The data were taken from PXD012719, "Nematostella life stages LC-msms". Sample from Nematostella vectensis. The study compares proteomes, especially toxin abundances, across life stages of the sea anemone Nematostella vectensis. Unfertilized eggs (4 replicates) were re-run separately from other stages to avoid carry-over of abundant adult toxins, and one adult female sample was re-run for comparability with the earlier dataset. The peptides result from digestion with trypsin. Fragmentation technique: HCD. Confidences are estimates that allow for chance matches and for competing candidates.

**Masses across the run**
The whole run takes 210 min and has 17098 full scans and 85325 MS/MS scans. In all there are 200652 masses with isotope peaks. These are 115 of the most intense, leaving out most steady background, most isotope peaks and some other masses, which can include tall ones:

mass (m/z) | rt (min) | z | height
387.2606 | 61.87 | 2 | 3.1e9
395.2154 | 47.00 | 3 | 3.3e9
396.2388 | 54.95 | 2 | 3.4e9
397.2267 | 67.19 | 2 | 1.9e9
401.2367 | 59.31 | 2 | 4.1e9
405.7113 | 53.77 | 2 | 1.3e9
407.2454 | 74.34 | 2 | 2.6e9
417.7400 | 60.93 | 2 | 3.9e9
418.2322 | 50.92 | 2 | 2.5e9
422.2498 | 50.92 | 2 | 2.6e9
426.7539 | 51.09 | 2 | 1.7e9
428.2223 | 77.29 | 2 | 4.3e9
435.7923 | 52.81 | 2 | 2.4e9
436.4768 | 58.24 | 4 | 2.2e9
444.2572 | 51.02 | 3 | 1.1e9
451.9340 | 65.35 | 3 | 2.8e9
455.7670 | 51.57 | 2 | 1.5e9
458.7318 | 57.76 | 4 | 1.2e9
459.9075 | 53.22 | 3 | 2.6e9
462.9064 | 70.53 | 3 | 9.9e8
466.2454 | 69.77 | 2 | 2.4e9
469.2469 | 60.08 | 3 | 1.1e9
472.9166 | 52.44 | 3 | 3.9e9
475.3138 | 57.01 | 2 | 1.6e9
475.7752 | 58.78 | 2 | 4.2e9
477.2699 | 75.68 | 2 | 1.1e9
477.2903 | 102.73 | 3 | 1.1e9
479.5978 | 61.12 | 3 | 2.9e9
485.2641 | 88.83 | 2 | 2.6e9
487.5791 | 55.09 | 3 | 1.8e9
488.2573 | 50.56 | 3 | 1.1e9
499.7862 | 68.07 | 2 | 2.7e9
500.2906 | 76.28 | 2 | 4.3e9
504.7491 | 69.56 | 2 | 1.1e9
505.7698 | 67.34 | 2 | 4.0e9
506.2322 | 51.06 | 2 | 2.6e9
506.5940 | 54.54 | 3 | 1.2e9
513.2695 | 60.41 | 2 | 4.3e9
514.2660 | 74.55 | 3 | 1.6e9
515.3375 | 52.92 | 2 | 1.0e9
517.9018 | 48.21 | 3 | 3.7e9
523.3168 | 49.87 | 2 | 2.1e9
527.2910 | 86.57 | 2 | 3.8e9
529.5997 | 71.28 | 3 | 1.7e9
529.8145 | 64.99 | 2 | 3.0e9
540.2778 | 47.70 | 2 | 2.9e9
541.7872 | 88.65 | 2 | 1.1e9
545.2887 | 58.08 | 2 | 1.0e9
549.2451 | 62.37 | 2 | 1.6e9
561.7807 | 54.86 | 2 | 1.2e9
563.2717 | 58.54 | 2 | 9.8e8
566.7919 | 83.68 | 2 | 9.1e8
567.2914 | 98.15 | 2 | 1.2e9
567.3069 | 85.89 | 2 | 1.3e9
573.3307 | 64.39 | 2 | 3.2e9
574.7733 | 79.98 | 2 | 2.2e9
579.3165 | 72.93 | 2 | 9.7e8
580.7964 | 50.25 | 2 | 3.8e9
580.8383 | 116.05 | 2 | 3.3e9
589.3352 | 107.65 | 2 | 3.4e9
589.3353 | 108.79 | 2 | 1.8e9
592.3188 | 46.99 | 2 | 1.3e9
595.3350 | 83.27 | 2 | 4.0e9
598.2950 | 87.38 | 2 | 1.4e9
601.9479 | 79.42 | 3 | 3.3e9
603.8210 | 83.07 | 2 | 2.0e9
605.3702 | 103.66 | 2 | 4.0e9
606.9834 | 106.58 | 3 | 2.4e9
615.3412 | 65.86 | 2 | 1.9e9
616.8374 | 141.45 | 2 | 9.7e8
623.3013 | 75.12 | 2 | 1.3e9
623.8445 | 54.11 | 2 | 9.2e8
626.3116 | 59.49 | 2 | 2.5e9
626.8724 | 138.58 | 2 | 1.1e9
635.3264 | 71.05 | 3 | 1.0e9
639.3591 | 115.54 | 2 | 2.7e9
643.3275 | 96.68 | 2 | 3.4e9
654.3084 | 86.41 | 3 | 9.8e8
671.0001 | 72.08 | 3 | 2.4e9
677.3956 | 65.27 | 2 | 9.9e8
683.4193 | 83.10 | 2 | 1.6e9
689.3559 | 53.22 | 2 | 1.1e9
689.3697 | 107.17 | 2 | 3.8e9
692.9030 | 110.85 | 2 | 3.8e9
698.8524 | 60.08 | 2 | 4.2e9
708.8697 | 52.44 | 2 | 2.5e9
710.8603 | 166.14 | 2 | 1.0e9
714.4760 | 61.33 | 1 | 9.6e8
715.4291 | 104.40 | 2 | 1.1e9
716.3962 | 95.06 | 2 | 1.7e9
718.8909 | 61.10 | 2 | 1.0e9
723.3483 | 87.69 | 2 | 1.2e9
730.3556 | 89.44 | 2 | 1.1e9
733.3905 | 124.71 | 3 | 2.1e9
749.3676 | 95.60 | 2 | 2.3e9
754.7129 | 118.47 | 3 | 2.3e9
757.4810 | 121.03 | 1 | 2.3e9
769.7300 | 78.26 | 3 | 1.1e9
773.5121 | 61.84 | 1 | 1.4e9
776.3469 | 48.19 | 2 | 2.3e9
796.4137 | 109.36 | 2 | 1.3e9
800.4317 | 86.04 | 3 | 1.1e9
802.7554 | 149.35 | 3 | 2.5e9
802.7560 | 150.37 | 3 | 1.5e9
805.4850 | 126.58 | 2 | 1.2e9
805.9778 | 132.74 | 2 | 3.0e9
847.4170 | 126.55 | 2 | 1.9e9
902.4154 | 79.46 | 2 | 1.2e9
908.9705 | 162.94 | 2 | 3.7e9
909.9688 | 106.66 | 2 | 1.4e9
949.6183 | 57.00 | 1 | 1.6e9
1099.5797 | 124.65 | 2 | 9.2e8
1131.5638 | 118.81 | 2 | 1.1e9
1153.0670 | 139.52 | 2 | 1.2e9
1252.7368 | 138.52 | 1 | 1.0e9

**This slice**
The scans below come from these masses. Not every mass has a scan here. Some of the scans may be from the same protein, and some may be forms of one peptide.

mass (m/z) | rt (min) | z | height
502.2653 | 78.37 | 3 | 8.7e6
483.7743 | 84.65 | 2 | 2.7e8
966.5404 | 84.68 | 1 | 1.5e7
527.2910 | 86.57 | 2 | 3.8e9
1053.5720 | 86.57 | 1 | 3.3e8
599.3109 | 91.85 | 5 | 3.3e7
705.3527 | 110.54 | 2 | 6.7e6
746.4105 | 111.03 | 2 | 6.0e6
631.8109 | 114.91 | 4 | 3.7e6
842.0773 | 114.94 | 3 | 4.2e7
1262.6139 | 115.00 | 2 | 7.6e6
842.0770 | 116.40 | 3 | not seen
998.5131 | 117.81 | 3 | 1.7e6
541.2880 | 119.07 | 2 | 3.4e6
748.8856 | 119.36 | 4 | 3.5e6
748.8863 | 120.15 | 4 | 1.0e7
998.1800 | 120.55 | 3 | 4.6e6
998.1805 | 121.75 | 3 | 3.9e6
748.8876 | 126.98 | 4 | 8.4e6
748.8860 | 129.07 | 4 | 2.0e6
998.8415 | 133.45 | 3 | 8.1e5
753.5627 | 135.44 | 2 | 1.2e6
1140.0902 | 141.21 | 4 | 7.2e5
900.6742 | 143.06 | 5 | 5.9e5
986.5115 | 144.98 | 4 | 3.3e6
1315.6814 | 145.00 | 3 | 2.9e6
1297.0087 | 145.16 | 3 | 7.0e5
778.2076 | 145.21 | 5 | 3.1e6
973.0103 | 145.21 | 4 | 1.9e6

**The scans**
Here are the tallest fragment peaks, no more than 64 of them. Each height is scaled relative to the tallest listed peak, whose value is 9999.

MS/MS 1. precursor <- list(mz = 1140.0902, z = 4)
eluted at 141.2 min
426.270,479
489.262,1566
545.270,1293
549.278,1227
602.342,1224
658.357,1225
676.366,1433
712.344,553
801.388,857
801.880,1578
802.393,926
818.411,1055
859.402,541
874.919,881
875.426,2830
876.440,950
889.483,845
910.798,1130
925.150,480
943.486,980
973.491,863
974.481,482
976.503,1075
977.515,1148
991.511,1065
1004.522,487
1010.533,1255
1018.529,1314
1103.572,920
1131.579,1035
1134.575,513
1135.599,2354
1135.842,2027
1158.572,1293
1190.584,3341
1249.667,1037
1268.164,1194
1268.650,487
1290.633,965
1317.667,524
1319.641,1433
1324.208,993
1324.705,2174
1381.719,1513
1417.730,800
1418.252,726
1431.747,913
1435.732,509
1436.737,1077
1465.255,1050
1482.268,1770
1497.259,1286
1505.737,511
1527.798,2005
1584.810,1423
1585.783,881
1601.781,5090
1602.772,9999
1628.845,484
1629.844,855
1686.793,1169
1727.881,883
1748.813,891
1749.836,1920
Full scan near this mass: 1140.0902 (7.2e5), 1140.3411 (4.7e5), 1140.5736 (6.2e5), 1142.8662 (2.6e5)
Best match: QAGSIRYIFVNWK(carb)M(ox)VEVLAEEAHVVTPMSEFAGQIHAIVK - unlikely, 35%; something else - likely, 65%
Protein: Vitellogenin (NEMVEDRAFT_v1g205229, A7S177), if the peptide is right
Fragment ions: 889.48 b8 | 991.51 b16^2+ | 1018.53 b9-H2O | 1103.57 y29^3+ | 1135.60 parent-H2O^4+ | 1135.84 parent-NH3^4+ | 1249.67 b11 | 1417.73 b12-H2O | 1435.73 b12 | 1465.26 b25^2+ | 1527.80 y14 | 1628.85 y15 | 1629.84 b28^2+ | 1727.88 y16

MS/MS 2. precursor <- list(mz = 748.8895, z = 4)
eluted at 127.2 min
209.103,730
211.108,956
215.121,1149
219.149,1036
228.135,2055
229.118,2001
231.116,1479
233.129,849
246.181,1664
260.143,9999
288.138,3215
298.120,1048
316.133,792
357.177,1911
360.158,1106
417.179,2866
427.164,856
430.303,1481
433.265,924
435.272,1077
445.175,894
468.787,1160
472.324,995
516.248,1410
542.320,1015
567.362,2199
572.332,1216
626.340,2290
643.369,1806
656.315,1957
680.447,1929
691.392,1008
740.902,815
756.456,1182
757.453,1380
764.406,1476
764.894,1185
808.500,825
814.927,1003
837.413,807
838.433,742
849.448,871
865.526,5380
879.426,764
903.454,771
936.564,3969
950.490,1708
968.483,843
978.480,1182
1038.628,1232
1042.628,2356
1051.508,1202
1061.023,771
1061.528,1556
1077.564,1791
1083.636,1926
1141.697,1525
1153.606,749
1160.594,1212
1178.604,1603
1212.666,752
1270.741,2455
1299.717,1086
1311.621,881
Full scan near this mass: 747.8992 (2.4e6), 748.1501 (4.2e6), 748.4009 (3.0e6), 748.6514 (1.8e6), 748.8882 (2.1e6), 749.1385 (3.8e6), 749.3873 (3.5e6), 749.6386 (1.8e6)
Best match: (cam)-MVEVLAEEAHVVTPMSEFAGQIHAIVK - possible, 60%; MVE(cam)VLAEEAHVVTPMSEFAGQIHAIVK - unlikely, 5%; something else - unlikely, 35%
Protein: Vitellogenin (NEMVEDRAFT_v1g205229, A7S177), if the peptide is right
Fragment ions for the first candidate: 209.10 int AH | 211.11 int VE-H2O | 229.12 int VE | 246.18 y2 | 260.14 a2 | 288.14 b2 | 298.12 int PMS-H2O | 316.13 int PMS | 417.18 b3 | 430.30 y4 | 433.27 y8^2+ | 435.27 int IHAI | 445.18 int PMSE | 468.79 y9^2+ | 516.25 b4 | 542.32 y10^2+ | 567.36 y5 | 680.45 y6 | 764.41 y14^2+ | 808.50 y7 | 814.93 y15^2+ | 865.53 y8 | 936.56 y9 | 1083.64 y10 | 1212.67 y11 | 1299.72 y12

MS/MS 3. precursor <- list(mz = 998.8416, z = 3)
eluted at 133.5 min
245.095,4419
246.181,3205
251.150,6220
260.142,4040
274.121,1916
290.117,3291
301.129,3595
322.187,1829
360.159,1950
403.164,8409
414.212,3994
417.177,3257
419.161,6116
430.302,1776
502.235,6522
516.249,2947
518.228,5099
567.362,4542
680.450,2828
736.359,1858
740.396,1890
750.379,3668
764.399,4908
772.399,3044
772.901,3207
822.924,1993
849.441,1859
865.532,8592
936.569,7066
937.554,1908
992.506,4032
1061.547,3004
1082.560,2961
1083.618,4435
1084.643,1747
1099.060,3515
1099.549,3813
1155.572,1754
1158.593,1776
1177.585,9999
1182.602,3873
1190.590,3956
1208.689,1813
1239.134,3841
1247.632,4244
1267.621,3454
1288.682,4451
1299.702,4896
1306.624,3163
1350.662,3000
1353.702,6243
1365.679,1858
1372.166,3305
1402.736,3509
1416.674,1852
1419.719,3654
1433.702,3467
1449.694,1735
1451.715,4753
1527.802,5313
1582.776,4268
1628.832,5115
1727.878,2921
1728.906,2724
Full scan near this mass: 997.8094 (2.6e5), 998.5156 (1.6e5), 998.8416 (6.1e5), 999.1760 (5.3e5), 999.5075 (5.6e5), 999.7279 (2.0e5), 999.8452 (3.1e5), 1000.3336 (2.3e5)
Best match: (carb)-M(ox)VEVLAEEAHVVTPMSEFAGQIHAIVK - probable, 85%; something else - unlikely, 15%
Protein: Vitellogenin (NEMVEDRAFT_v1g205229, A7S177)
Fragment ions: 246.18 y2 | 290.12 b2 | 322.19 int IHA | 417.18 int TPMS | 419.16 b3 | 430.30 y4 | 518.23 b4 | 567.36 y5 | 680.45 y6 | 764.40 y14^2+ | 865.53 y8 | 936.57 y9 | 1082.56 y20^2+ | 1083.62 y10 | 1182.60 y22^2+ | 1239.13 y23^2+ | 1267.62 b11 | 1288.68 y24^2+ | 1299.70 y12 | 1402.74 y26^2+ | 1449.69 b13-H2O | 1527.80 y14 | 1628.83 y15

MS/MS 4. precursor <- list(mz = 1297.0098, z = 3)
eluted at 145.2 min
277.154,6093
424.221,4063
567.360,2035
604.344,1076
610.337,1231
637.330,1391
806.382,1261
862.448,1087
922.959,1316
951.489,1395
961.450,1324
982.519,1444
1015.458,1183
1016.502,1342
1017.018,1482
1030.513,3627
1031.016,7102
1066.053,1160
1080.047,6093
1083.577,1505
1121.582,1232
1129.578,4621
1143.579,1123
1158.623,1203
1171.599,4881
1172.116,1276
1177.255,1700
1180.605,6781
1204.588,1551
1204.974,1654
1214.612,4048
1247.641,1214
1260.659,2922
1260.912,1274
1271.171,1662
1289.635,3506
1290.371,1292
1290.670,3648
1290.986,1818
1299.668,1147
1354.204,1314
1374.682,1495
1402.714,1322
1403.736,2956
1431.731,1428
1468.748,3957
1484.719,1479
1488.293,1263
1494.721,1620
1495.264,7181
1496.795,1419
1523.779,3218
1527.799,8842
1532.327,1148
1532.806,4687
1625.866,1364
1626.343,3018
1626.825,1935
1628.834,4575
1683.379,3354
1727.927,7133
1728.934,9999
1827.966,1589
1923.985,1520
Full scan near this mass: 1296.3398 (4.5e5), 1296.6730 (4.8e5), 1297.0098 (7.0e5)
Best match: YIFVNWKMVEVLAEEAHVVTPMSEFAGQIHAIVK as its M+3 isotope - probable, 90%
Protein: Vitellogenin (NEMVEDRAFT_v1g205229, A7S177)
Fragment ions: 277.15 b2 | 424.22 b3 | 567.36 y5 | 637.33 b5 | 806.38 b6-NH3 | 951.49 b7 | 982.52 y18^2+ | 1030.51 b17^2+ | 1031.02 b17^2+ M+1 | 1080.05 b18^2+ | 1129.58 b19^2+ | 1171.60 b20-NH3^2+ | 1402.71 y26^2+ | 1523.78 y28-NH3^2+ | 1527.80 y14 | 1628.83 y15 | 1727.93 y16 | 1728.93 y16 M+1

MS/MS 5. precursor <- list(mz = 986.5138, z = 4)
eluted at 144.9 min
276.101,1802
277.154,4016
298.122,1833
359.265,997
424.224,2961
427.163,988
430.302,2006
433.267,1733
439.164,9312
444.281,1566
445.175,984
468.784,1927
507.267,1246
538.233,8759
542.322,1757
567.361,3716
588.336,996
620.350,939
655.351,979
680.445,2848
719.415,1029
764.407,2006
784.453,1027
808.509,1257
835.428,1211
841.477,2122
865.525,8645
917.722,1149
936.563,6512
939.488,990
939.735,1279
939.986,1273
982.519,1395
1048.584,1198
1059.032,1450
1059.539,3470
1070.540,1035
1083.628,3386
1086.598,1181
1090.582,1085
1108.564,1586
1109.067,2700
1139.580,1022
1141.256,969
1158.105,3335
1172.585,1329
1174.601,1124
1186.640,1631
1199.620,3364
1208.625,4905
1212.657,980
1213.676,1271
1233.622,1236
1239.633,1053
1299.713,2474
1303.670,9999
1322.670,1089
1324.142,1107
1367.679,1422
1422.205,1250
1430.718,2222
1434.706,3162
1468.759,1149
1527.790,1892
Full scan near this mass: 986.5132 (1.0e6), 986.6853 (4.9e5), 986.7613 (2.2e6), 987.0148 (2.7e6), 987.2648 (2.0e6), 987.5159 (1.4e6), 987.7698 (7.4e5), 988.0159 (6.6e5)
Compared with scan 3, this peptide measures about 948.52 Da heavier. Recurring here: that scan's y5, y6, y8, y9, y10, y12, y14 and y14^2+. Moved by the same mass: that scan's b3 to 1367.68 (b10 here).
Best match: YIFVNWK(cam)MVEVLAEEAHVVTPMSEFAGQIHAIVK - possible, 55%; YIFVNWKM(cam)VEVLAEEAHVVTPMSEFAGQIHAIVK - unlikely, 10%; something else - unlikely, 35%
Protein: Vitellogenin (NEMVEDRAFT_v1g205229, A7S177), if the peptide is right
Fragment ions for the first candidate: 277.15 b2 | 359.27 y3 | 424.22 b3 | 430.30 y4 | 433.27 y8^2+ | 445.18 int PMSE | 468.78 y9^2+ | 542.32 y10^2+ | 567.36 y5 | 655.35 y18^3+ | 680.45 y6 | 764.41 y14^2+ | 808.51 y7 | 865.53 y8 | 936.56 y9 | 982.52 y18^2+ | 1059.03 b17^2+ | 1059.54 b17^2+ M+1 | 1083.63 y10 | 1108.56 b18^2+ | 1109.07 b18^2+ M+1 | 1139.58 b8 | 1158.11 b19^2+ | 1199.62 b20-H2O^2+ | 1208.63 b20^2+ | 1299.71 y12 | 1322.67 b22^2+ | 1367.68 b10 | 1422.21 b24-NH3^2+ | 1527.79 y14

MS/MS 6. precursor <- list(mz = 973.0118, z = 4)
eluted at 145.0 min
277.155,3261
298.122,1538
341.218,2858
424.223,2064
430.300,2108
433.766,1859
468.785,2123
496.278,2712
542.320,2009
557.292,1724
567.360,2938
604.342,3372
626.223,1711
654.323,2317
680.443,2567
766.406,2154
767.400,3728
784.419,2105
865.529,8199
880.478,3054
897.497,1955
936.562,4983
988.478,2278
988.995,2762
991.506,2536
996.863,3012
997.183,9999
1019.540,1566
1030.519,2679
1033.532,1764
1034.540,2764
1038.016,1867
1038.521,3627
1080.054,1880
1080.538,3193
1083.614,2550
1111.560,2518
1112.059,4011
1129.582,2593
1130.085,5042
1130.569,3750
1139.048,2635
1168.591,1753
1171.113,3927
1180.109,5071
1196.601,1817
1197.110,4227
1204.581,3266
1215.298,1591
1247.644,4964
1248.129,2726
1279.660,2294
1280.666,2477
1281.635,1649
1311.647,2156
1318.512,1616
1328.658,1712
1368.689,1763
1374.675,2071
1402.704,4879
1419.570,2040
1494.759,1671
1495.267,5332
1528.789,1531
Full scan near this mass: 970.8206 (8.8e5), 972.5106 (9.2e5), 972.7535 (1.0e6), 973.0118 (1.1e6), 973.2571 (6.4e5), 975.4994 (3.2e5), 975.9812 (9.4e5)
Best match: YIFVNWKMVEVLAEEAHVVTPMSEFAGQIHAIVK as its M+3 isotope - probable, 90%
Protein: Vitellogenin (NEMVEDRAFT_v1g205229, A7S177)
Fragment ions: 277.16 b2 | 424.22 b3 | 430.30 y4 | 468.79 y9^2+ | 542.32 y10^2+ | 567.36 y5 | 680.44 y6 | 865.53 y8 | 936.56 y9 | 1030.52 b17^2+ | 1080.05 b18^2+ | 1129.58 b19^2+ | 1130.09 b19^2+ M+1 | 1171.11 b20-H2O^2+ | 1180.11 b20^2+ | 1328.66 b23-H2O^2+

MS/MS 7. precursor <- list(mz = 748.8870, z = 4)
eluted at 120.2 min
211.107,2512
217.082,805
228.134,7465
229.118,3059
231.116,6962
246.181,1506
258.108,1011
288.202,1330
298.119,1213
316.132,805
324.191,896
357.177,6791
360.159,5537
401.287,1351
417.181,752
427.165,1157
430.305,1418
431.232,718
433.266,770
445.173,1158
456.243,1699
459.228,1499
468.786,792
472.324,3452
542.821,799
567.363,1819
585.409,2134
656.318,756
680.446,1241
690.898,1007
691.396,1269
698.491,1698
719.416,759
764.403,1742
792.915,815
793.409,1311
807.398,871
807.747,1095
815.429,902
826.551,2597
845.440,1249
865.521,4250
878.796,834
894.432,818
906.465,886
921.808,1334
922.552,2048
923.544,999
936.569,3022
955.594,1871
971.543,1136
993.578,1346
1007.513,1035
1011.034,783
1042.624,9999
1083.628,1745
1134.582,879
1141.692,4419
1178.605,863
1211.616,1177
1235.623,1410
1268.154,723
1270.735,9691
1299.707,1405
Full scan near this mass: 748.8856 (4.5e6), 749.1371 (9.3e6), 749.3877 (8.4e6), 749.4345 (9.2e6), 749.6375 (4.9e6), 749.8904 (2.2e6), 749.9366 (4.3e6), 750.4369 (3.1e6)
Compared with scan 3, the neutral mass is about 1.98 Da lighter. Recurring here: scan 3's y4, y5, y6, y8, y9, y10, y12 and y14^2+.
Best match: MVEVLAEEAH(cam)VVTPMSEFAGQIHAIVK - likely, 65%; something else - unlikely, 35%
Protein: Vitellogenin (NEMVEDRAFT_v1g205229, A7S177), if the peptide is right
Fragment ions: 231.12 b2 | 246.18 y2 | 298.12 int PMS-H2O | 316.13 int PMS | 360.16 b3 | 417.18 int TPMS | 430.31 y4 | 431.23 a4 | 433.27 y8^2+ | 445.17 int PMSE | 459.23 b4 | 468.79 y9^2+ | 567.36 y5 | 680.45 y6 | 764.40 y14^2+ | 807.75 y22^3+ | 845.44 y23^3+ | 865.52 y8 | 936.57 y9 | 1011.03 y18^2+ | 1083.63 y10 | 1299.71 y12

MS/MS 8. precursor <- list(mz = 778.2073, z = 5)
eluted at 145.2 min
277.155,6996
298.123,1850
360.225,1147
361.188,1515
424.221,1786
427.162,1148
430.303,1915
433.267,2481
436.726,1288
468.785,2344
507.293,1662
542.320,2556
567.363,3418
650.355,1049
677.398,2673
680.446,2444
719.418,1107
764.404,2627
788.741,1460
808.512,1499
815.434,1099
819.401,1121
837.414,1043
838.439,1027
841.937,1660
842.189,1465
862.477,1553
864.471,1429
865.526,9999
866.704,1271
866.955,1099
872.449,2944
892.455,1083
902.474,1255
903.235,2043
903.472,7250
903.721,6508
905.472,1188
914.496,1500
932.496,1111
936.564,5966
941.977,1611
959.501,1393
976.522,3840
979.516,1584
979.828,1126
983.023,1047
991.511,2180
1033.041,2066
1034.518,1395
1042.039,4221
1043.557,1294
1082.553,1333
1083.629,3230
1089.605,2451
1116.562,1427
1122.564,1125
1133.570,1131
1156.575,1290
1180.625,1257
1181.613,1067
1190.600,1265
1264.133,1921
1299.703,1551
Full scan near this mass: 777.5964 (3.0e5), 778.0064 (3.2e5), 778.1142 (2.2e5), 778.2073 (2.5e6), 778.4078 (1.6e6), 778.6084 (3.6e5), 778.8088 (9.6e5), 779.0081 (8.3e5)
Best match: YIFVNWKMVEVLAEEAHVVTPMSEFAGQIHAIVK as its M+1 isotope - probable, 90%
Protein: Vitellogenin (NEMVEDRAFT_v1g205229, A7S177)
Fragment ions: 277.16 b2 | 361.19 int FVN | 424.22 b3 | 430.30 y4 | 433.27 y8^2+ | 468.79 y9^2+ | 542.32 y10^2+ | 567.36 y5 | 650.36 y12^2+ | 680.45 y6 | 764.40 y14^2+ | 788.74 y22^3+ | 808.51 y7 | 864.47 y16^2+ | 865.53 y8 | 902.47 y25^3+ | 905.47 y17-NH3^2+ | 936.56 y9 | 1082.55 b8 | 1083.63 y10 | 1181.61 b9 | 1299.70 y12

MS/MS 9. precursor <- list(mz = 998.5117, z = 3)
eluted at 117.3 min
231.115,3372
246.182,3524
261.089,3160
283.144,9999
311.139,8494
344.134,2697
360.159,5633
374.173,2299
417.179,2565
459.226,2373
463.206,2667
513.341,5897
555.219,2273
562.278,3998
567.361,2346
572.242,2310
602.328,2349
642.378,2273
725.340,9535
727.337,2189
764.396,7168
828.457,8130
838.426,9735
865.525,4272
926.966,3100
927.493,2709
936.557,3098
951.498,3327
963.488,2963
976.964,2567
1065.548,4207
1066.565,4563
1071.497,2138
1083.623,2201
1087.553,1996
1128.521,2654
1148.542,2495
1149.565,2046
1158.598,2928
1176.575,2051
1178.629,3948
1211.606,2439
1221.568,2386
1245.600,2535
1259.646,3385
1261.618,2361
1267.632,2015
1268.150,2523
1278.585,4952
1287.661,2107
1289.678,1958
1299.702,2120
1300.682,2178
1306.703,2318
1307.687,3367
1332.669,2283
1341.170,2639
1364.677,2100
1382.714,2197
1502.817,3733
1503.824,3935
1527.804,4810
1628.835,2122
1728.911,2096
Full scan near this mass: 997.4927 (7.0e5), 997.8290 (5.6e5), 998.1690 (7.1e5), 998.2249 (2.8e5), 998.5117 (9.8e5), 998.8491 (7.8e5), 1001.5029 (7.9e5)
Best match: (ac)-M(ox)VEVLAEEAHVVTPMSEFAGQIHAIVK - unlikely, 25%; something else - likely, 75%
Protein: Vitellogenin (NEMVEDRAFT_v1g205229, A7S177), if the peptide is right
Fragment ions: 246.18 y2 | 567.36 y5 | 764.40 y14^2+ | 865.53 y8 | 936.56 y9 | 1083.62 y10 | 1148.54 b21-H2O^2+ | 1299.70 y12 | 1527.80 y14 | 1628.84 y15

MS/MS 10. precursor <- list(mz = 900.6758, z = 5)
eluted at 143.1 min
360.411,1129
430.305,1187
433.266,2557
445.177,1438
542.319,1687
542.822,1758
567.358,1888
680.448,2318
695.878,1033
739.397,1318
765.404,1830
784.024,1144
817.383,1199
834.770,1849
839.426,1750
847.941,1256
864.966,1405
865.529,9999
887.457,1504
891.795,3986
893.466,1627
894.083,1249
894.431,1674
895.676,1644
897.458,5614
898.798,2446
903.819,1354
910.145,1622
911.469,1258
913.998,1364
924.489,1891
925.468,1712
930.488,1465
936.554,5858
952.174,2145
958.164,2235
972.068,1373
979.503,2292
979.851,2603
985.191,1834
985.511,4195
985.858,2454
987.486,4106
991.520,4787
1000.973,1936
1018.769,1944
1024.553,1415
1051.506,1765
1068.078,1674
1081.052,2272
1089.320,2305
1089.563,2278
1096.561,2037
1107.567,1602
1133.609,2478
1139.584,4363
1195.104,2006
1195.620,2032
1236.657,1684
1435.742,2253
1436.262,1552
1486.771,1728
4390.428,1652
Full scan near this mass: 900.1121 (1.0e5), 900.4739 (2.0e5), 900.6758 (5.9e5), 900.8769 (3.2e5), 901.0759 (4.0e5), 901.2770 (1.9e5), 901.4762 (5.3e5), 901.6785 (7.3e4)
Best match: QAGSIRYIFVNWKMVEVLAEEAHVVTPMSEFAGQIHAIVK as its M+1 isotope - probable, 90%
Protein: Vitellogenin (NEMVEDRAFT_v1g205229, A7S177)
Fragment ions: 430.31 y4 | 433.27 y8^2+ | 445.18 int PMSE | 542.32 y10^2+ | 542.82 y10^2+ M+1 | 567.36 y5 | 680.45 y6 | 839.43 b14-NH3^2+ | 847.94 b14^2+ | 865.53 y8 | 914.00 y17^2+ | 924.49 b24^3+ | 936.55 y9 | 1068.08 b18^2+ | 1435.74 b12

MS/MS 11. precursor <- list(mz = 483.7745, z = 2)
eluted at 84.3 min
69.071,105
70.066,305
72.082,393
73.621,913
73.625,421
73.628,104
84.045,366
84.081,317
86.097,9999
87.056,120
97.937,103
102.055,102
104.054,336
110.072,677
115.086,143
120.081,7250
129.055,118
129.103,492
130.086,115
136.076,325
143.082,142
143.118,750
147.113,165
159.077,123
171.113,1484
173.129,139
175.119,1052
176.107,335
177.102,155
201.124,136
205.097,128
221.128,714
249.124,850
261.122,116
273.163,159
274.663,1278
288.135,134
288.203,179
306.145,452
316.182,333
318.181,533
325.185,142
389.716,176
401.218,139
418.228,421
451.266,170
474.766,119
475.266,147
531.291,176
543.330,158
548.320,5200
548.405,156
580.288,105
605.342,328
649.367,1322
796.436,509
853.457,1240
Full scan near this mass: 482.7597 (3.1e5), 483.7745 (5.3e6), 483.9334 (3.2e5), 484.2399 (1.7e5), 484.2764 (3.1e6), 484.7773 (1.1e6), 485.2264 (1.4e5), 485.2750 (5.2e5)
Best match: LGFTPYLR - confident, 99%
Protein: Vitellogenin (NEMVEDRAFT_v1g205229, A7S177)
Fragment ions: 70.07 immonium P | 86.10 immonium L/I | 120.08 immonium F | 136.08 immonium Y | 143.12 a2 | 171.11 b2 | 175.12 y1 | 177.10 int GF-CO | 205.10 int GF | 221.13 int FT-CO | 249.12 int FT | 261.12 int PY | 274.66 y4^2+ | 288.14 int GFT-H2O | 288.20 y2 | 306.15 int GFT | 316.18 y5-H2O^2+ | 318.18 b3 | 325.19 y5^2+ | 389.72 y6-H2O^2+ | 401.22 b4-H2O | 418.23 y7-H2O^2+ | 451.27 y3 | 474.77 parent-H2O^2+ | 531.29 y4-NH3 | 548.32 y4 | 649.37 y5 | 796.44 y6 | 853.46 y7

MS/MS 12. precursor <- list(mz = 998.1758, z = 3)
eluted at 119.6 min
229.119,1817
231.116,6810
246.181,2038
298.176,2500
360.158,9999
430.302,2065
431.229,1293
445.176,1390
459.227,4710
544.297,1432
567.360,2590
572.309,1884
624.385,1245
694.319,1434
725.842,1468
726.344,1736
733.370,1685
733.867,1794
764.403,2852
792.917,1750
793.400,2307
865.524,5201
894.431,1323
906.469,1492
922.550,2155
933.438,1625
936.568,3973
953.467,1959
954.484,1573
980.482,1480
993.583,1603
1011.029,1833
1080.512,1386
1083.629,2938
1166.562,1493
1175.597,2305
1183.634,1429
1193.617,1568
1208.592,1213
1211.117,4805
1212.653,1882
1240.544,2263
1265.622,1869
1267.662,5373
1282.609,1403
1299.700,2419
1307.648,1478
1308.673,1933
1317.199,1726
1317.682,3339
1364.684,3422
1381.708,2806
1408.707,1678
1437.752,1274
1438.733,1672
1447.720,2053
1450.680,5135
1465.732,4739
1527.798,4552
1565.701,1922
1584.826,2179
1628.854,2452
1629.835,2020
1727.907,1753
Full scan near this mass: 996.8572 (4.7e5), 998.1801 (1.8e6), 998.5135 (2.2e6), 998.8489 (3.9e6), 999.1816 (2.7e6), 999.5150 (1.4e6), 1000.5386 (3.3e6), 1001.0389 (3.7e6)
Relative to scan 3, this peptide measures about 2.00 Da lighter. The peaks in common include that scan's y5, y8, y9, y10, y12, y14, y14^2+ and y15. Shifted by that mass: that scan's b11 to 1265.62.
Best match: MVEVLAEEAH(cam)VVTPMSEFAGQIHAIVK - probable, 85%; something else - unlikely, 15%
Protein: Vitellogenin (NEMVEDRAFT_v1g205229, A7S177)
Fragment ions: 229.12 int VE | 231.12 b2 | 246.18 y2 | 298.18 int VTP | 360.16 b3 | 430.30 y4 | 431.23 a4 | 445.18 int PMSE | 459.23 b4 | 567.36 y5 | 572.31 b5 | 733.37 b13^2+ | 733.87 b13^2+ M+1 | 764.40 y14^2+ | 865.52 y8 | 936.57 y9 | 1011.03 y18^2+ | 1083.63 y10 | 1166.56 b10 | 1175.60 y21^2+ | 1211.12 y22^2+ | 1265.62 b11 | 1267.66 y23^2+ | 1299.70 y12 | 1308.67 y24-NH3^2+ | 1317.20 y24^2+ | 1364.68 b12 | 1381.71 y25^2+ | 1447.72 b13-H2O | 1465.73 b13 | 1527.80 y14 | 1628.85 y15 | 1727.91 y16

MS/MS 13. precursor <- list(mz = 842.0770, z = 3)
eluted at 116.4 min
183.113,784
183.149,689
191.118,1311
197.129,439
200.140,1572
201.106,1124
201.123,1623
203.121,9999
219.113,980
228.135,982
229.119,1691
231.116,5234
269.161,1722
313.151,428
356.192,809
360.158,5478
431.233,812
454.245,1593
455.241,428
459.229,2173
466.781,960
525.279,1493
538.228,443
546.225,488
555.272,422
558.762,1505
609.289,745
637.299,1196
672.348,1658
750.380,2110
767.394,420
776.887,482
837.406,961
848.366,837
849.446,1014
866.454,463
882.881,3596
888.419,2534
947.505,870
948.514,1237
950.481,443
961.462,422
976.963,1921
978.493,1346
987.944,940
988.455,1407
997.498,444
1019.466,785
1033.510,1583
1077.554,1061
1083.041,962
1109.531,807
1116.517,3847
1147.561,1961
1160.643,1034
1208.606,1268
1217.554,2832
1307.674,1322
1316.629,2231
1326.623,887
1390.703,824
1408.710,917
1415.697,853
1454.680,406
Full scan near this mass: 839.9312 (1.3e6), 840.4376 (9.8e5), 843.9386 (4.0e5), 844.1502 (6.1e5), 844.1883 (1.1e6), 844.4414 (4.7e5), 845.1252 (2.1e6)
Relative to scan 12, the neutral mass is about 468.30 Da lighter. The peaks in common include scan 12's b2, b3 and b4. Shifted by that mass, divided by the ion's charge: scan 12's y18^2+ to 776.89 (y14^2+ here), y22^2+ to 976.96 (y18^2+ here), y23^2+ to 1033.51 (y19^2+ here), y24^2+ to 1083.04 (y20^2+ here), y25^2+ to 1147.56 (y21^2+ here).
Best match: MVEVLAEEAHVVTPMSEFAGQIH - confident, 99%
Protein: Vitellogenin (NEMVEDRAFT_v1g205229, A7S177)
Fragment ions: 183.11 int VT-H2O | 201.12 int VT | 203.12 a2 | 219.11 y4-NH3^2+ | 229.12 int VE | 231.12 b2 | 269.16 y2 | 360.16 b3 | 431.23 a4 | 454.25 y4 | 459.23 b4 | 525.28 y5 | 555.27 b10^2+ | 558.76 y10^2+ | 609.29 y11^2+ | 672.35 y6 | 776.89 y14^2+ | 888.42 y8 | 976.96 y18^2+ | 1019.47 y9 | 1033.51 y19^2+ | 1083.04 y20^2+ | 1109.53 b10 | 1116.52 y10 | 1147.56 y21^2+ | 1208.61 b11 | 1217.55 y11 | 1307.67 b12 | 1316.63 y12 | 1390.70 b13-H2O | 1408.71 b13 | 1415.70 y13

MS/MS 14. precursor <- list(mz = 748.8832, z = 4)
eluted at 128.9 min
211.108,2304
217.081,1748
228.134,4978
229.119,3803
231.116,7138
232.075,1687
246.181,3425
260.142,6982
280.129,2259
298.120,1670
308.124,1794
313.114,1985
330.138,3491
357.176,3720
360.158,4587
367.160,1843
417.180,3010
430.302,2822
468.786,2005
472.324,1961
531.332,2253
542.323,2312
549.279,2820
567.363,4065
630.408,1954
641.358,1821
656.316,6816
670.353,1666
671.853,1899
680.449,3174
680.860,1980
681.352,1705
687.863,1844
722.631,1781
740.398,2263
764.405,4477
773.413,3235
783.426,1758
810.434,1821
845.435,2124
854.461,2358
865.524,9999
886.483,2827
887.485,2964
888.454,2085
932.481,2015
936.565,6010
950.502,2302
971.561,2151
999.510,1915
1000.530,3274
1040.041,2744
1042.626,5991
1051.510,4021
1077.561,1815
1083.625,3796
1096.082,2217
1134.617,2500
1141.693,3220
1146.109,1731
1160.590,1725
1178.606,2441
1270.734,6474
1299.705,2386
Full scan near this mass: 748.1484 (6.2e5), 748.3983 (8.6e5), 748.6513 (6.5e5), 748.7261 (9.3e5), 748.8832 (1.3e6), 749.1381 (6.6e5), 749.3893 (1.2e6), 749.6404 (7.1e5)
Best match: MVEVLAEEAH(cam)VVTPMSEFAGQIHAIVK - unlikely, 25%; MVEVLAE(cam)EAHVVTPMSEFAGQIHAIVK - unlikely, 5%; MVEVLAEE(cam)AHVVTPMSEFAGQIHAIVK - unlikely, 5%; something else - likely, 65%
Protein: Vitellogenin (NEMVEDRAFT_v1g205229, A7S177), if the peptide is right
Fragment ions for the first candidate: 231.12 b2 | 246.18 y2 | 360.16 b3 | 417.18 int TPMS | 430.30 y4 | 468.79 y9^2+ | 542.32 y10^2+ | 567.36 y5 | 641.36 y12-H2O^2+ | 680.45 y6 | 764.41 y14^2+ | 845.44 y23^3+ | 865.52 y8 | 936.57 y9 | 1083.63 y10 | 1299.71 y12

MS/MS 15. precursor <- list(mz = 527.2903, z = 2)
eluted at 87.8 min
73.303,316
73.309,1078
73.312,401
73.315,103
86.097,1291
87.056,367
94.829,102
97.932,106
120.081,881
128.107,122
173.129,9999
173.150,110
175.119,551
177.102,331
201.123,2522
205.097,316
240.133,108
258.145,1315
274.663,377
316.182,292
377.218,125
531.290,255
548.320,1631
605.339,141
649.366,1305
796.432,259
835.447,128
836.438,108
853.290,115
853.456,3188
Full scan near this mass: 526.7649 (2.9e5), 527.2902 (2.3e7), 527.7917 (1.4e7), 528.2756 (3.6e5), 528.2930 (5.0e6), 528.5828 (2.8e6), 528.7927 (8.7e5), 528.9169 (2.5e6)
Compared with scan 11, this peptide measures about 87.03 Da heavier. Shared peaks include that scan's y1, y4, y4^2+, y5, y6 and y7. Moved by the same mass: scan 11's b2 to 258.15 (b3 here).
Best match: SLGFTPYLR - confident, 99%
Protein: Vitellogenin (NEMVEDRAFT_v1g205229, A7S177)
Fragment ions: 86.10 immonium L/I | 120.08 immonium F | 173.13 a2 | 175.12 y1 | 177.10 int GF-CO | 201.12 b2 | 205.10 int GF | 240.13 b3-H2O | 258.15 b3 | 274.66 y4^2+ | 316.18 y5-H2O^2+ | 531.29 y4-NH3 | 548.32 y4 | 649.37 y5 | 796.43 y6 | 835.45 y7-H2O | 853.46 y7

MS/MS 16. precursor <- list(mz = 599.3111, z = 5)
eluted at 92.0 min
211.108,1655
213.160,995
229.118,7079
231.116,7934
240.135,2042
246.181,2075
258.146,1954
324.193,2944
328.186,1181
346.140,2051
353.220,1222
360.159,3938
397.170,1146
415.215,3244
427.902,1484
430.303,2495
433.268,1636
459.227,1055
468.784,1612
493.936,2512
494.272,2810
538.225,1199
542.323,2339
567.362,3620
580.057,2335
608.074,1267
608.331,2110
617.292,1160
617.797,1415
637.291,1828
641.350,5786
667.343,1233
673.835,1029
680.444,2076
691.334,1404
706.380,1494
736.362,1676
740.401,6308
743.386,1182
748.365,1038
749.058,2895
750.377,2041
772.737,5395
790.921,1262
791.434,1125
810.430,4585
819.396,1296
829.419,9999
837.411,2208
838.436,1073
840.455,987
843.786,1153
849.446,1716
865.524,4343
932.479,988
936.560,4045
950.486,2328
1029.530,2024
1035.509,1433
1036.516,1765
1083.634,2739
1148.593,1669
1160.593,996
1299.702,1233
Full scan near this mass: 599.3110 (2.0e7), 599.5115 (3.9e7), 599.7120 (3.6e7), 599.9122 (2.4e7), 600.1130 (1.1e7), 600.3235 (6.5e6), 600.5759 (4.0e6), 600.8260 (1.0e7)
Best match: not identified

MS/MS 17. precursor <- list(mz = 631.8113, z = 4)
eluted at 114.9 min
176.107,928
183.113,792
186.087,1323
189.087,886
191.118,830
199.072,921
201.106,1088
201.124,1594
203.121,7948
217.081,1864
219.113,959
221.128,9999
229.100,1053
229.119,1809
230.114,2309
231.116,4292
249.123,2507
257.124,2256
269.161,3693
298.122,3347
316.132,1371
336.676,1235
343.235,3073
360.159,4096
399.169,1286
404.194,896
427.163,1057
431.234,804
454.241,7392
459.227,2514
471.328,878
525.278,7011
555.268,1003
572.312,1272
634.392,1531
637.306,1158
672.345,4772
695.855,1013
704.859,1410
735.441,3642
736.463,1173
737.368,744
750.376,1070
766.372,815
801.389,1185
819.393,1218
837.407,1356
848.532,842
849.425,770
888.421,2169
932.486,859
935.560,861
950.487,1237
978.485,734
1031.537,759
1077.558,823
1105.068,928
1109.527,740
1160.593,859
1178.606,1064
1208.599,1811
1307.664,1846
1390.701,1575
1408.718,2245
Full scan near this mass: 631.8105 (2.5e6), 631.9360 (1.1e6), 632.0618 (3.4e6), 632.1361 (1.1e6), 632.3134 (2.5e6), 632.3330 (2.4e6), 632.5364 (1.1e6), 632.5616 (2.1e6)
Same neutral mass as scan 13, at another charge. The peaks in common include that scan's b11, b12, b13, y2, y4, y5, y6 and y8.
Best match: MVEVLAEEAHVVTPMSEFAGQIH - confident, 99%
Protein: Vitellogenin (NEMVEDRAFT_v1g205229, A7S177)
Fragment ions: 183.11 int VT-H2O | 186.09 int GQ | 189.09 int SE-CO | 199.07 int SE-H2O | 201.11 int PM-CO | 201.12 int VT | 203.12 a2 | 217.08 int SE | 219.11 y4-NH3^2+ | 229.10 int PM | 229.12 int VE | 231.12 b2 | 257.12 int AGQ | 269.16 y2 | 298.12 int PMS-H2O | 316.13 int PMS | 336.68 y6^2+ | 360.16 b3 | 404.19 int FAGQ | 431.23 a4 | 454.24 y4 | 459.23 b4 | 525.28 y5 | 555.27 b10^2+ | 572.31 b5 | 672.35 y6 | 695.86 b13-H2O^2+ | 704.86 b13^2+ | 801.39 y7 | 888.42 y8 | 1109.53 b10 | 1208.60 b11 | 1307.66 b12 | 1390.70 b13-H2O | 1408.72 b13

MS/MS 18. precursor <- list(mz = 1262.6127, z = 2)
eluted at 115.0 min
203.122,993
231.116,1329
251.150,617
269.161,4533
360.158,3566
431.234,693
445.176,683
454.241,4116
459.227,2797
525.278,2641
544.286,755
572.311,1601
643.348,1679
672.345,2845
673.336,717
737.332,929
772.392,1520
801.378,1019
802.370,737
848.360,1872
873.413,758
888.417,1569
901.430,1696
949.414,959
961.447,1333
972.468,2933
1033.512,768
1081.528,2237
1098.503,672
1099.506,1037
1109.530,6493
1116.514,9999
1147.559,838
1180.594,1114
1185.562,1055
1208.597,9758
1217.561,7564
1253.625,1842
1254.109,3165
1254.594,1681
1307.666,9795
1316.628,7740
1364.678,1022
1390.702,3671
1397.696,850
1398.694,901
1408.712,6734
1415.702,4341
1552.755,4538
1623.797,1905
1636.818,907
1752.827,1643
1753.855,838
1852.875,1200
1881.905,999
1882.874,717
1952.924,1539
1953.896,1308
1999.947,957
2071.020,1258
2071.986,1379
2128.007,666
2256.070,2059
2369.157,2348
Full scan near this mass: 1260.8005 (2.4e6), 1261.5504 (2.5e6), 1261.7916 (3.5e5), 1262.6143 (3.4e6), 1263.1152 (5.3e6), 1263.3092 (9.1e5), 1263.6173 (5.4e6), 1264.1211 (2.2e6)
The same neutral mass as scan 13, at another charge. The peaks in common include that scan's y6, y8, y10, y11, y12, y13, y19^2+ and y21^2+.
Best match: MVEVLAEEAHVVTPMSEFAGQIH - confident, 99%
Protein: Vitellogenin (NEMVEDRAFT_v1g205229, A7S177)
Fragment ions: 203.12 a2 | 231.12 b2 | 251.15 y2-H2O | 269.16 y2 | 360.16 b3 | 431.23 a4 | 445.18 int PMSE | 454.24 y4 | 459.23 b4 | 525.28 y5 | 572.31 b5 | 643.35 b6 | 672.35 y6 | 772.39 b7 | 888.42 y8 | 901.43 b8 | 972.47 b9 | 1033.51 y19^2+ | 1081.53 a10 | 1098.50 y10-H2O | 1109.53 b10 | 1116.51 y10 | 1147.56 y21^2+ | 1208.60 b11 | 1217.56 y11 | 1254.11 parent-NH3^2+ | 1307.67 b12 | 1316.63 y12 | 1390.70 b13-H2O | 1397.70 y13-H2O | 1398.69 y13-H2O M+1 | 1408.71 b13 | 1415.70 y13 | 1552.76 y14 | 1623.80 y15 | 1636.82 b15 | 1752.83 y16 | 1852.88 b17 | 1952.92 y18 | 1999.95 b18 | 2128.01 b20 | 2256.07 b21 | 2369.16 b22

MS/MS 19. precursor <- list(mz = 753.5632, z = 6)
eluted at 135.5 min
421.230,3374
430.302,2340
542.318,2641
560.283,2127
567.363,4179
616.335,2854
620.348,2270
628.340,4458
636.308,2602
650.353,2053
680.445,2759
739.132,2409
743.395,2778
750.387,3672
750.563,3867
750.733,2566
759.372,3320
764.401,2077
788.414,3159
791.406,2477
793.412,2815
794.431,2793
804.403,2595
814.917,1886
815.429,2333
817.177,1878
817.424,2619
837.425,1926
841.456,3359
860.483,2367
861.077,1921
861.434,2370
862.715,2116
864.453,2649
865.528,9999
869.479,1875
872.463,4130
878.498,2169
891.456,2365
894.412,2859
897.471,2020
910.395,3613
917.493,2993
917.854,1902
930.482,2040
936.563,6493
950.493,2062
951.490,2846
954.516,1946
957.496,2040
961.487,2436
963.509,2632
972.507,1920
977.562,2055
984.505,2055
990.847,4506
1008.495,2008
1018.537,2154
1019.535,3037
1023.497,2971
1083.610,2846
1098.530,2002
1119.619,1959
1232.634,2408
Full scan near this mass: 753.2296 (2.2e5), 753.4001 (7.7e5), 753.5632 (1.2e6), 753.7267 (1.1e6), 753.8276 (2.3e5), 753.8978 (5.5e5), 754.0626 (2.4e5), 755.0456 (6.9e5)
Best match: QAGSIRYIFVNWKM(ox)VEVLAEEAHVVTPMSEFAGQIHAIVK as its M+2 isotope - likely, 80%; something else - unlikely, 20%
Protein: Vitellogenin (NEMVEDRAFT_v1g205229, A7S177), if the peptide is right
Fragment ions: 430.30 y4 | 542.32 y10^2+ | 567.36 y5 | 616.34 b11-H2O^2+ | 650.35 y12^2+ | 680.45 y6 | 750.39 parent-NH3^6+ | 759.37 b7-NH3 | 764.40 y14^2+ | 814.92 y15^2+ | 864.45 y16^2+ | 865.53 y8 | 872.46 b8-NH3 | 936.56 y9 | 961.49 b16-NH3^2+ | 984.51 y27^3+ | 1018.54 b9-H2O | 1019.54 b17^2+ | 1232.63 b11-NH3

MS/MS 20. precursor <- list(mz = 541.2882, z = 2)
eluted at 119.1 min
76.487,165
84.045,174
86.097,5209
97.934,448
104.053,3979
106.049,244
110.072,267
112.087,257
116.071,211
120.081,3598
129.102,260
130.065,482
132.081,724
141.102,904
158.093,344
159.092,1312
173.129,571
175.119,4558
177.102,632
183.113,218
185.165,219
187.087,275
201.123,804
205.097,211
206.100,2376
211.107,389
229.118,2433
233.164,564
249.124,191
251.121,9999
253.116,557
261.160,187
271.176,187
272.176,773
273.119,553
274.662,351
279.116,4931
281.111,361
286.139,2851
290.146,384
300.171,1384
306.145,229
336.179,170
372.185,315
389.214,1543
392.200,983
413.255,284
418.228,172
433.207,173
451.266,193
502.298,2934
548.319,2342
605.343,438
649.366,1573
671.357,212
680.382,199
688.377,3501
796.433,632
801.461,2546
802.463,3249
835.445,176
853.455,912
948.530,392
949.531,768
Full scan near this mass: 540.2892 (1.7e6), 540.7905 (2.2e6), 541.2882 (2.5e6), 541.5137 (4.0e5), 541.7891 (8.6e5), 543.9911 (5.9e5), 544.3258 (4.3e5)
Compared with scan 15, this peptide measures about 28.00 Da heavier. Recurring here: that scan's y1, y4, y4^2+, y5, y6 and y7. Shifted by that mass: that scan's b2 to 229.12, b3 to 286.14.
Best match: (fo)-SLGFTPYLR - likely, 70%; S(fo)LGFTPYLR - unlikely, 15%
Protein: Vitellogenin (NEMVEDRAFT_v1g205229, A7S177)
Fragment ions for the first candidate: 86.10 immonium L/I | 112.09 immonium R-NH3 | 120.08 immonium F | 158.09 y1-NH3 | 175.12 y1 | 201.12 a2 | 211.11 b2-H2O | 229.12 b2 | 271.18 y2-NH3 | 274.66 y4^2+ | 286.14 b3 | 306.15 int GFT | 418.23 y7-H2O^2+ | 433.21 b4 | 451.27 y3 | 548.32 y4 | 649.37 y5 | 796.43 y6 | 835.45 y7-H2O | 853.46 y7 | 948.53 y8-H2O

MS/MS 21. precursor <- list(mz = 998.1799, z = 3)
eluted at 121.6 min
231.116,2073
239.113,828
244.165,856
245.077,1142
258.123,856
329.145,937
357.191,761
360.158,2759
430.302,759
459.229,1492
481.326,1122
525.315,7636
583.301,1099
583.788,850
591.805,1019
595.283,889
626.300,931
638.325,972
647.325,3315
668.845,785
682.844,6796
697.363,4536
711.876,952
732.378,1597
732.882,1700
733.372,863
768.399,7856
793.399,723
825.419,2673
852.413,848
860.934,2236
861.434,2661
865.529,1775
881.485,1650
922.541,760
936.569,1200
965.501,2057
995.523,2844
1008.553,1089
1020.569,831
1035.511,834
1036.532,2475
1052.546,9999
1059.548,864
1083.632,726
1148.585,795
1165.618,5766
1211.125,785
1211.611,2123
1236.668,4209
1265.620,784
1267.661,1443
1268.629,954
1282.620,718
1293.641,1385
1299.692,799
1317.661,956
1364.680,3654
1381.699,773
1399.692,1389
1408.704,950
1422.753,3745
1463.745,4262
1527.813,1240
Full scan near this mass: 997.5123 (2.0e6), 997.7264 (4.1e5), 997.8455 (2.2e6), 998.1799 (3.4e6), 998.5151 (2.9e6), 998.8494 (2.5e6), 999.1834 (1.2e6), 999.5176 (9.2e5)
Same precursor as scan 12, but 2 min later. Recurring here: scan 12's y8, y9, y10, y12, y14, y22^2+, y23^2+ and y25^2+.
Best match: MVEVLAEEAH(cam)VVTPMSEFAGQIHAIVK - possible, 50%; MVEVLAE(cam)EAHVVTPMSEFAGQIHAIVK - unlikely, 10%; MVEVLAEE(cam)AHVVTPMSEFAGQIHAIVK - unlikely, 10%; something else - unlikely, 30%
Protein: Vitellogenin (NEMVEDRAFT_v1g205229, A7S177), if the peptide is right
Fragment ions for the first candidate: 231.12 b2 | 360.16 b3 | 430.30 y4 | 459.23 b4 | 583.79 b10^2+ | 682.84 b12^2+ | 733.37 b13^2+ | 865.53 y8 | 936.57 y9 | 1083.63 y10 | 1211.13 y22^2+ | 1265.62 b11 | 1267.66 y23^2+ | 1299.69 y12 | 1317.66 b24^2+ | 1364.68 b12 | 1381.70 y25^2+ | 1422.75 y26-NH3^2+ | 1527.81 y14

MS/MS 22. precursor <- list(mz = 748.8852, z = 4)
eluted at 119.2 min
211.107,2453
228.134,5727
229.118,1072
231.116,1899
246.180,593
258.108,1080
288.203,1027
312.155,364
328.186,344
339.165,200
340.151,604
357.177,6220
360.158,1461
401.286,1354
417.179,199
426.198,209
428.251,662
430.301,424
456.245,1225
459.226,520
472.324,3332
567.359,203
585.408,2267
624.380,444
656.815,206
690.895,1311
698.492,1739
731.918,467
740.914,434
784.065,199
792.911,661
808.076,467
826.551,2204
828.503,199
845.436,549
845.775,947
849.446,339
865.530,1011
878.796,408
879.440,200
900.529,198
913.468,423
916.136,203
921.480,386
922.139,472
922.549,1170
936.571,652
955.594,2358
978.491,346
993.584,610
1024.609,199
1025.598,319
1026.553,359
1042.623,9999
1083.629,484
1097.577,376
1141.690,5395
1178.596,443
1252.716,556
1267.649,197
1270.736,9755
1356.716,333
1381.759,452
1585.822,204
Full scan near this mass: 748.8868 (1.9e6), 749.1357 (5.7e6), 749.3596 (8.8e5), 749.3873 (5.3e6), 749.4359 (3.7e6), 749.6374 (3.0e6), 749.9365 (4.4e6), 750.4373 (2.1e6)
Best match: MVEVLAEEAHVVTPMSEFAGQIH(cam)AIVK - unlikely, 30%; MVEVLAEEAHVVTPMSE(cam)FAGQIHAIVK - unlikely, 5%; something else - likely, 65%
Protein: Vitellogenin (NEMVEDRAFT_v1g205229, A7S177), if the peptide is right
Fragment ions for the first candidate: 231.12 b2 | 246.18 y2 | 360.16 b3 | 430.30 y4 | 459.23 b4 | 624.38 y5 | 784.07 y21^3+ | 792.91 y14^2+ | 845.44 y23^3+ | 845.78 y23^3+ M+1 | 865.53 y7 | 921.48 y25^3+ | 922.55 y8 | 993.58 y9 | 1267.65 y23^2+ | 1356.72 y12

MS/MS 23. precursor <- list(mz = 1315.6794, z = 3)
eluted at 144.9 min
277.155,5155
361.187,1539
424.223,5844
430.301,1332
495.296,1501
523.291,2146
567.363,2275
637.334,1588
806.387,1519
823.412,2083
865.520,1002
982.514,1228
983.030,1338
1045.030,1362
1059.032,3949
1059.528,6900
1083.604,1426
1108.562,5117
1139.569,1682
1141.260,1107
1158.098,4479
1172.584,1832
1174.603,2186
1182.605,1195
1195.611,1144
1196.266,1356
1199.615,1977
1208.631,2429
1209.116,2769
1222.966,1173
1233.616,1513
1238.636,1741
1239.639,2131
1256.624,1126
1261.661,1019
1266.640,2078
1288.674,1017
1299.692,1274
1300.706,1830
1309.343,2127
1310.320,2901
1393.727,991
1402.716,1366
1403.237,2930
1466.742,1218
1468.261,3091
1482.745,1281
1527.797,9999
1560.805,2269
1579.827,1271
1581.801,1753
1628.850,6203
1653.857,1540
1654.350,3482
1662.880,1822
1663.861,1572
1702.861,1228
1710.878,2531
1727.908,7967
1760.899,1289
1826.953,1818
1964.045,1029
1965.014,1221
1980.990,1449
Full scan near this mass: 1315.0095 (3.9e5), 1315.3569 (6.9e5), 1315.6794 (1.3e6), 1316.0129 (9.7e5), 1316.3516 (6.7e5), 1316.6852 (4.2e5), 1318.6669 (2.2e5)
Best match: unknown

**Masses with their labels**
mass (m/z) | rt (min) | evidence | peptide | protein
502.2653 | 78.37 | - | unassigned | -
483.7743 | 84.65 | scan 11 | LGFTPYLR | Vitellogenin (A7S177)
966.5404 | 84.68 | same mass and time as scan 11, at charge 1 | LGFTPYLR | Vitellogenin (A7S177)
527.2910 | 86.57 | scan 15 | SLGFTPYLR | Vitellogenin (A7S177)
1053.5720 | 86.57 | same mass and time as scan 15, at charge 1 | SLGFTPYLR | Vitellogenin (A7S177)
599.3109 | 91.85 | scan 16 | unassigned | -
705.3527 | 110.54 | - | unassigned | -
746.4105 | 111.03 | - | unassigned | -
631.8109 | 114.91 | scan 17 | MVEVLAEEAHVVTPMSEFAGQIH | Vitellogenin (A7S177)
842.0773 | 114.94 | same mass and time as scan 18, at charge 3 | MVEVLAEEAHVVTPMSEFAGQIH | Vitellogenin (A7S177)
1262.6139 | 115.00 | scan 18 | MVEVLAEEAHVVTPMSEFAGQIH | Vitellogenin (A7S177)
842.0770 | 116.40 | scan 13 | MVEVLAEEAHVVTPMSEFAGQIH | Vitellogenin (A7S177)
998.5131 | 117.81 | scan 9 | (ac)-M(ox)VEVLAEEAHVVTPMSEFAGQIHAIVK (only a guess) | Vitellogenin (A7S177), if the peptide is right
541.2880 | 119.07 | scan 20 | (fo)-SLGFTPYLR (site uncertain) | Vitellogenin (A7S177)
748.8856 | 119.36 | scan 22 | MVEVLAEEAHVVTPMSEFAGQIH(cam)AIVK (only a guess) | Vitellogenin (A7S177), if the peptide is right
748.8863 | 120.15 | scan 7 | MVEVLAEEAH(cam)VVTPMSEFAGQIHAIVK (uncertain) | Vitellogenin (A7S177), if the peptide is right
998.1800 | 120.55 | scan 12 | MVEVLAEEAH(cam)VVTPMSEFAGQIHAIVK | Vitellogenin (A7S177)
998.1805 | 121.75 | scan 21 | MVEVLAEEAH(cam)VVTPMSEFAGQIHAIVK (uncertain) | Vitellogenin (A7S177), if the peptide is right
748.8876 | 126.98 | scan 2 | (cam)-MVEVLAEEAHVVTPMSEFAGQIHAIVK (uncertain) | Vitellogenin (A7S177), if the peptide is right
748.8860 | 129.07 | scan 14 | MVEVLAEEAH(cam)VVTPMSEFAGQIHAIVK (only a guess) | Vitellogenin (A7S177), if the peptide is right
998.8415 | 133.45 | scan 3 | (carb)-M(ox)VEVLAEEAHVVTPMSEFAGQIHAIVK | Vitellogenin (A7S177)
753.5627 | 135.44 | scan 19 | QAGSIRYIFVNWKM(ox)VEVLAEEAHVVTPMSEFAGQIHAIVK as its M+2 isotope (uncertain) | Vitellogenin (A7S177), if the peptide is right
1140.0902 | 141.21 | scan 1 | QAGSIRYIFVNWK(carb)M(ox)VEVLAEEAHVVTPMSEFAGQIHAIVK (only a guess) | Vitellogenin (A7S177), if the peptide is right
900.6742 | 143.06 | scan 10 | QAGSIRYIFVNWKMVEVLAEEAHVVTPMSEFAGQIHAIVK as its M+1 isotope | Vitellogenin (A7S177)
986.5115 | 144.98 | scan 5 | YIFVNWK(cam)MVEVLAEEAHVVTPMSEFAGQIHAIVK (uncertain) | Vitellogenin (A7S177), if the peptide is right
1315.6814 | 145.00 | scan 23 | unassigned | -
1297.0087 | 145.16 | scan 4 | YIFVNWKMVEVLAEEAHVVTPMSEFAGQIHAIVK as its M+3 isotope | Vitellogenin (A7S177)
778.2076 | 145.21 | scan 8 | YIFVNWKMVEVLAEEAHVVTPMSEFAGQIHAIVK as its M+1 isotope | Vitellogenin (A7S177)
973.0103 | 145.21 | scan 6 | YIFVNWKMVEVLAEEAHVVTPMSEFAGQIHAIVK as its M+3 isotope | Vitellogenin (A7S177)

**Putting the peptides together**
- Scans 3, 4, 6, 8, 10, 11, 12, 13, 15, 17, 18 and 20: 6 peptides of Vitellogenin (NEMVEDRAFT_v1g205229, A7S177). These scans cover residues 286-334 of its 1488 residues. Scans 1, 2, 5, 7, 9, 14, 19, 21 and 22 may belong here too.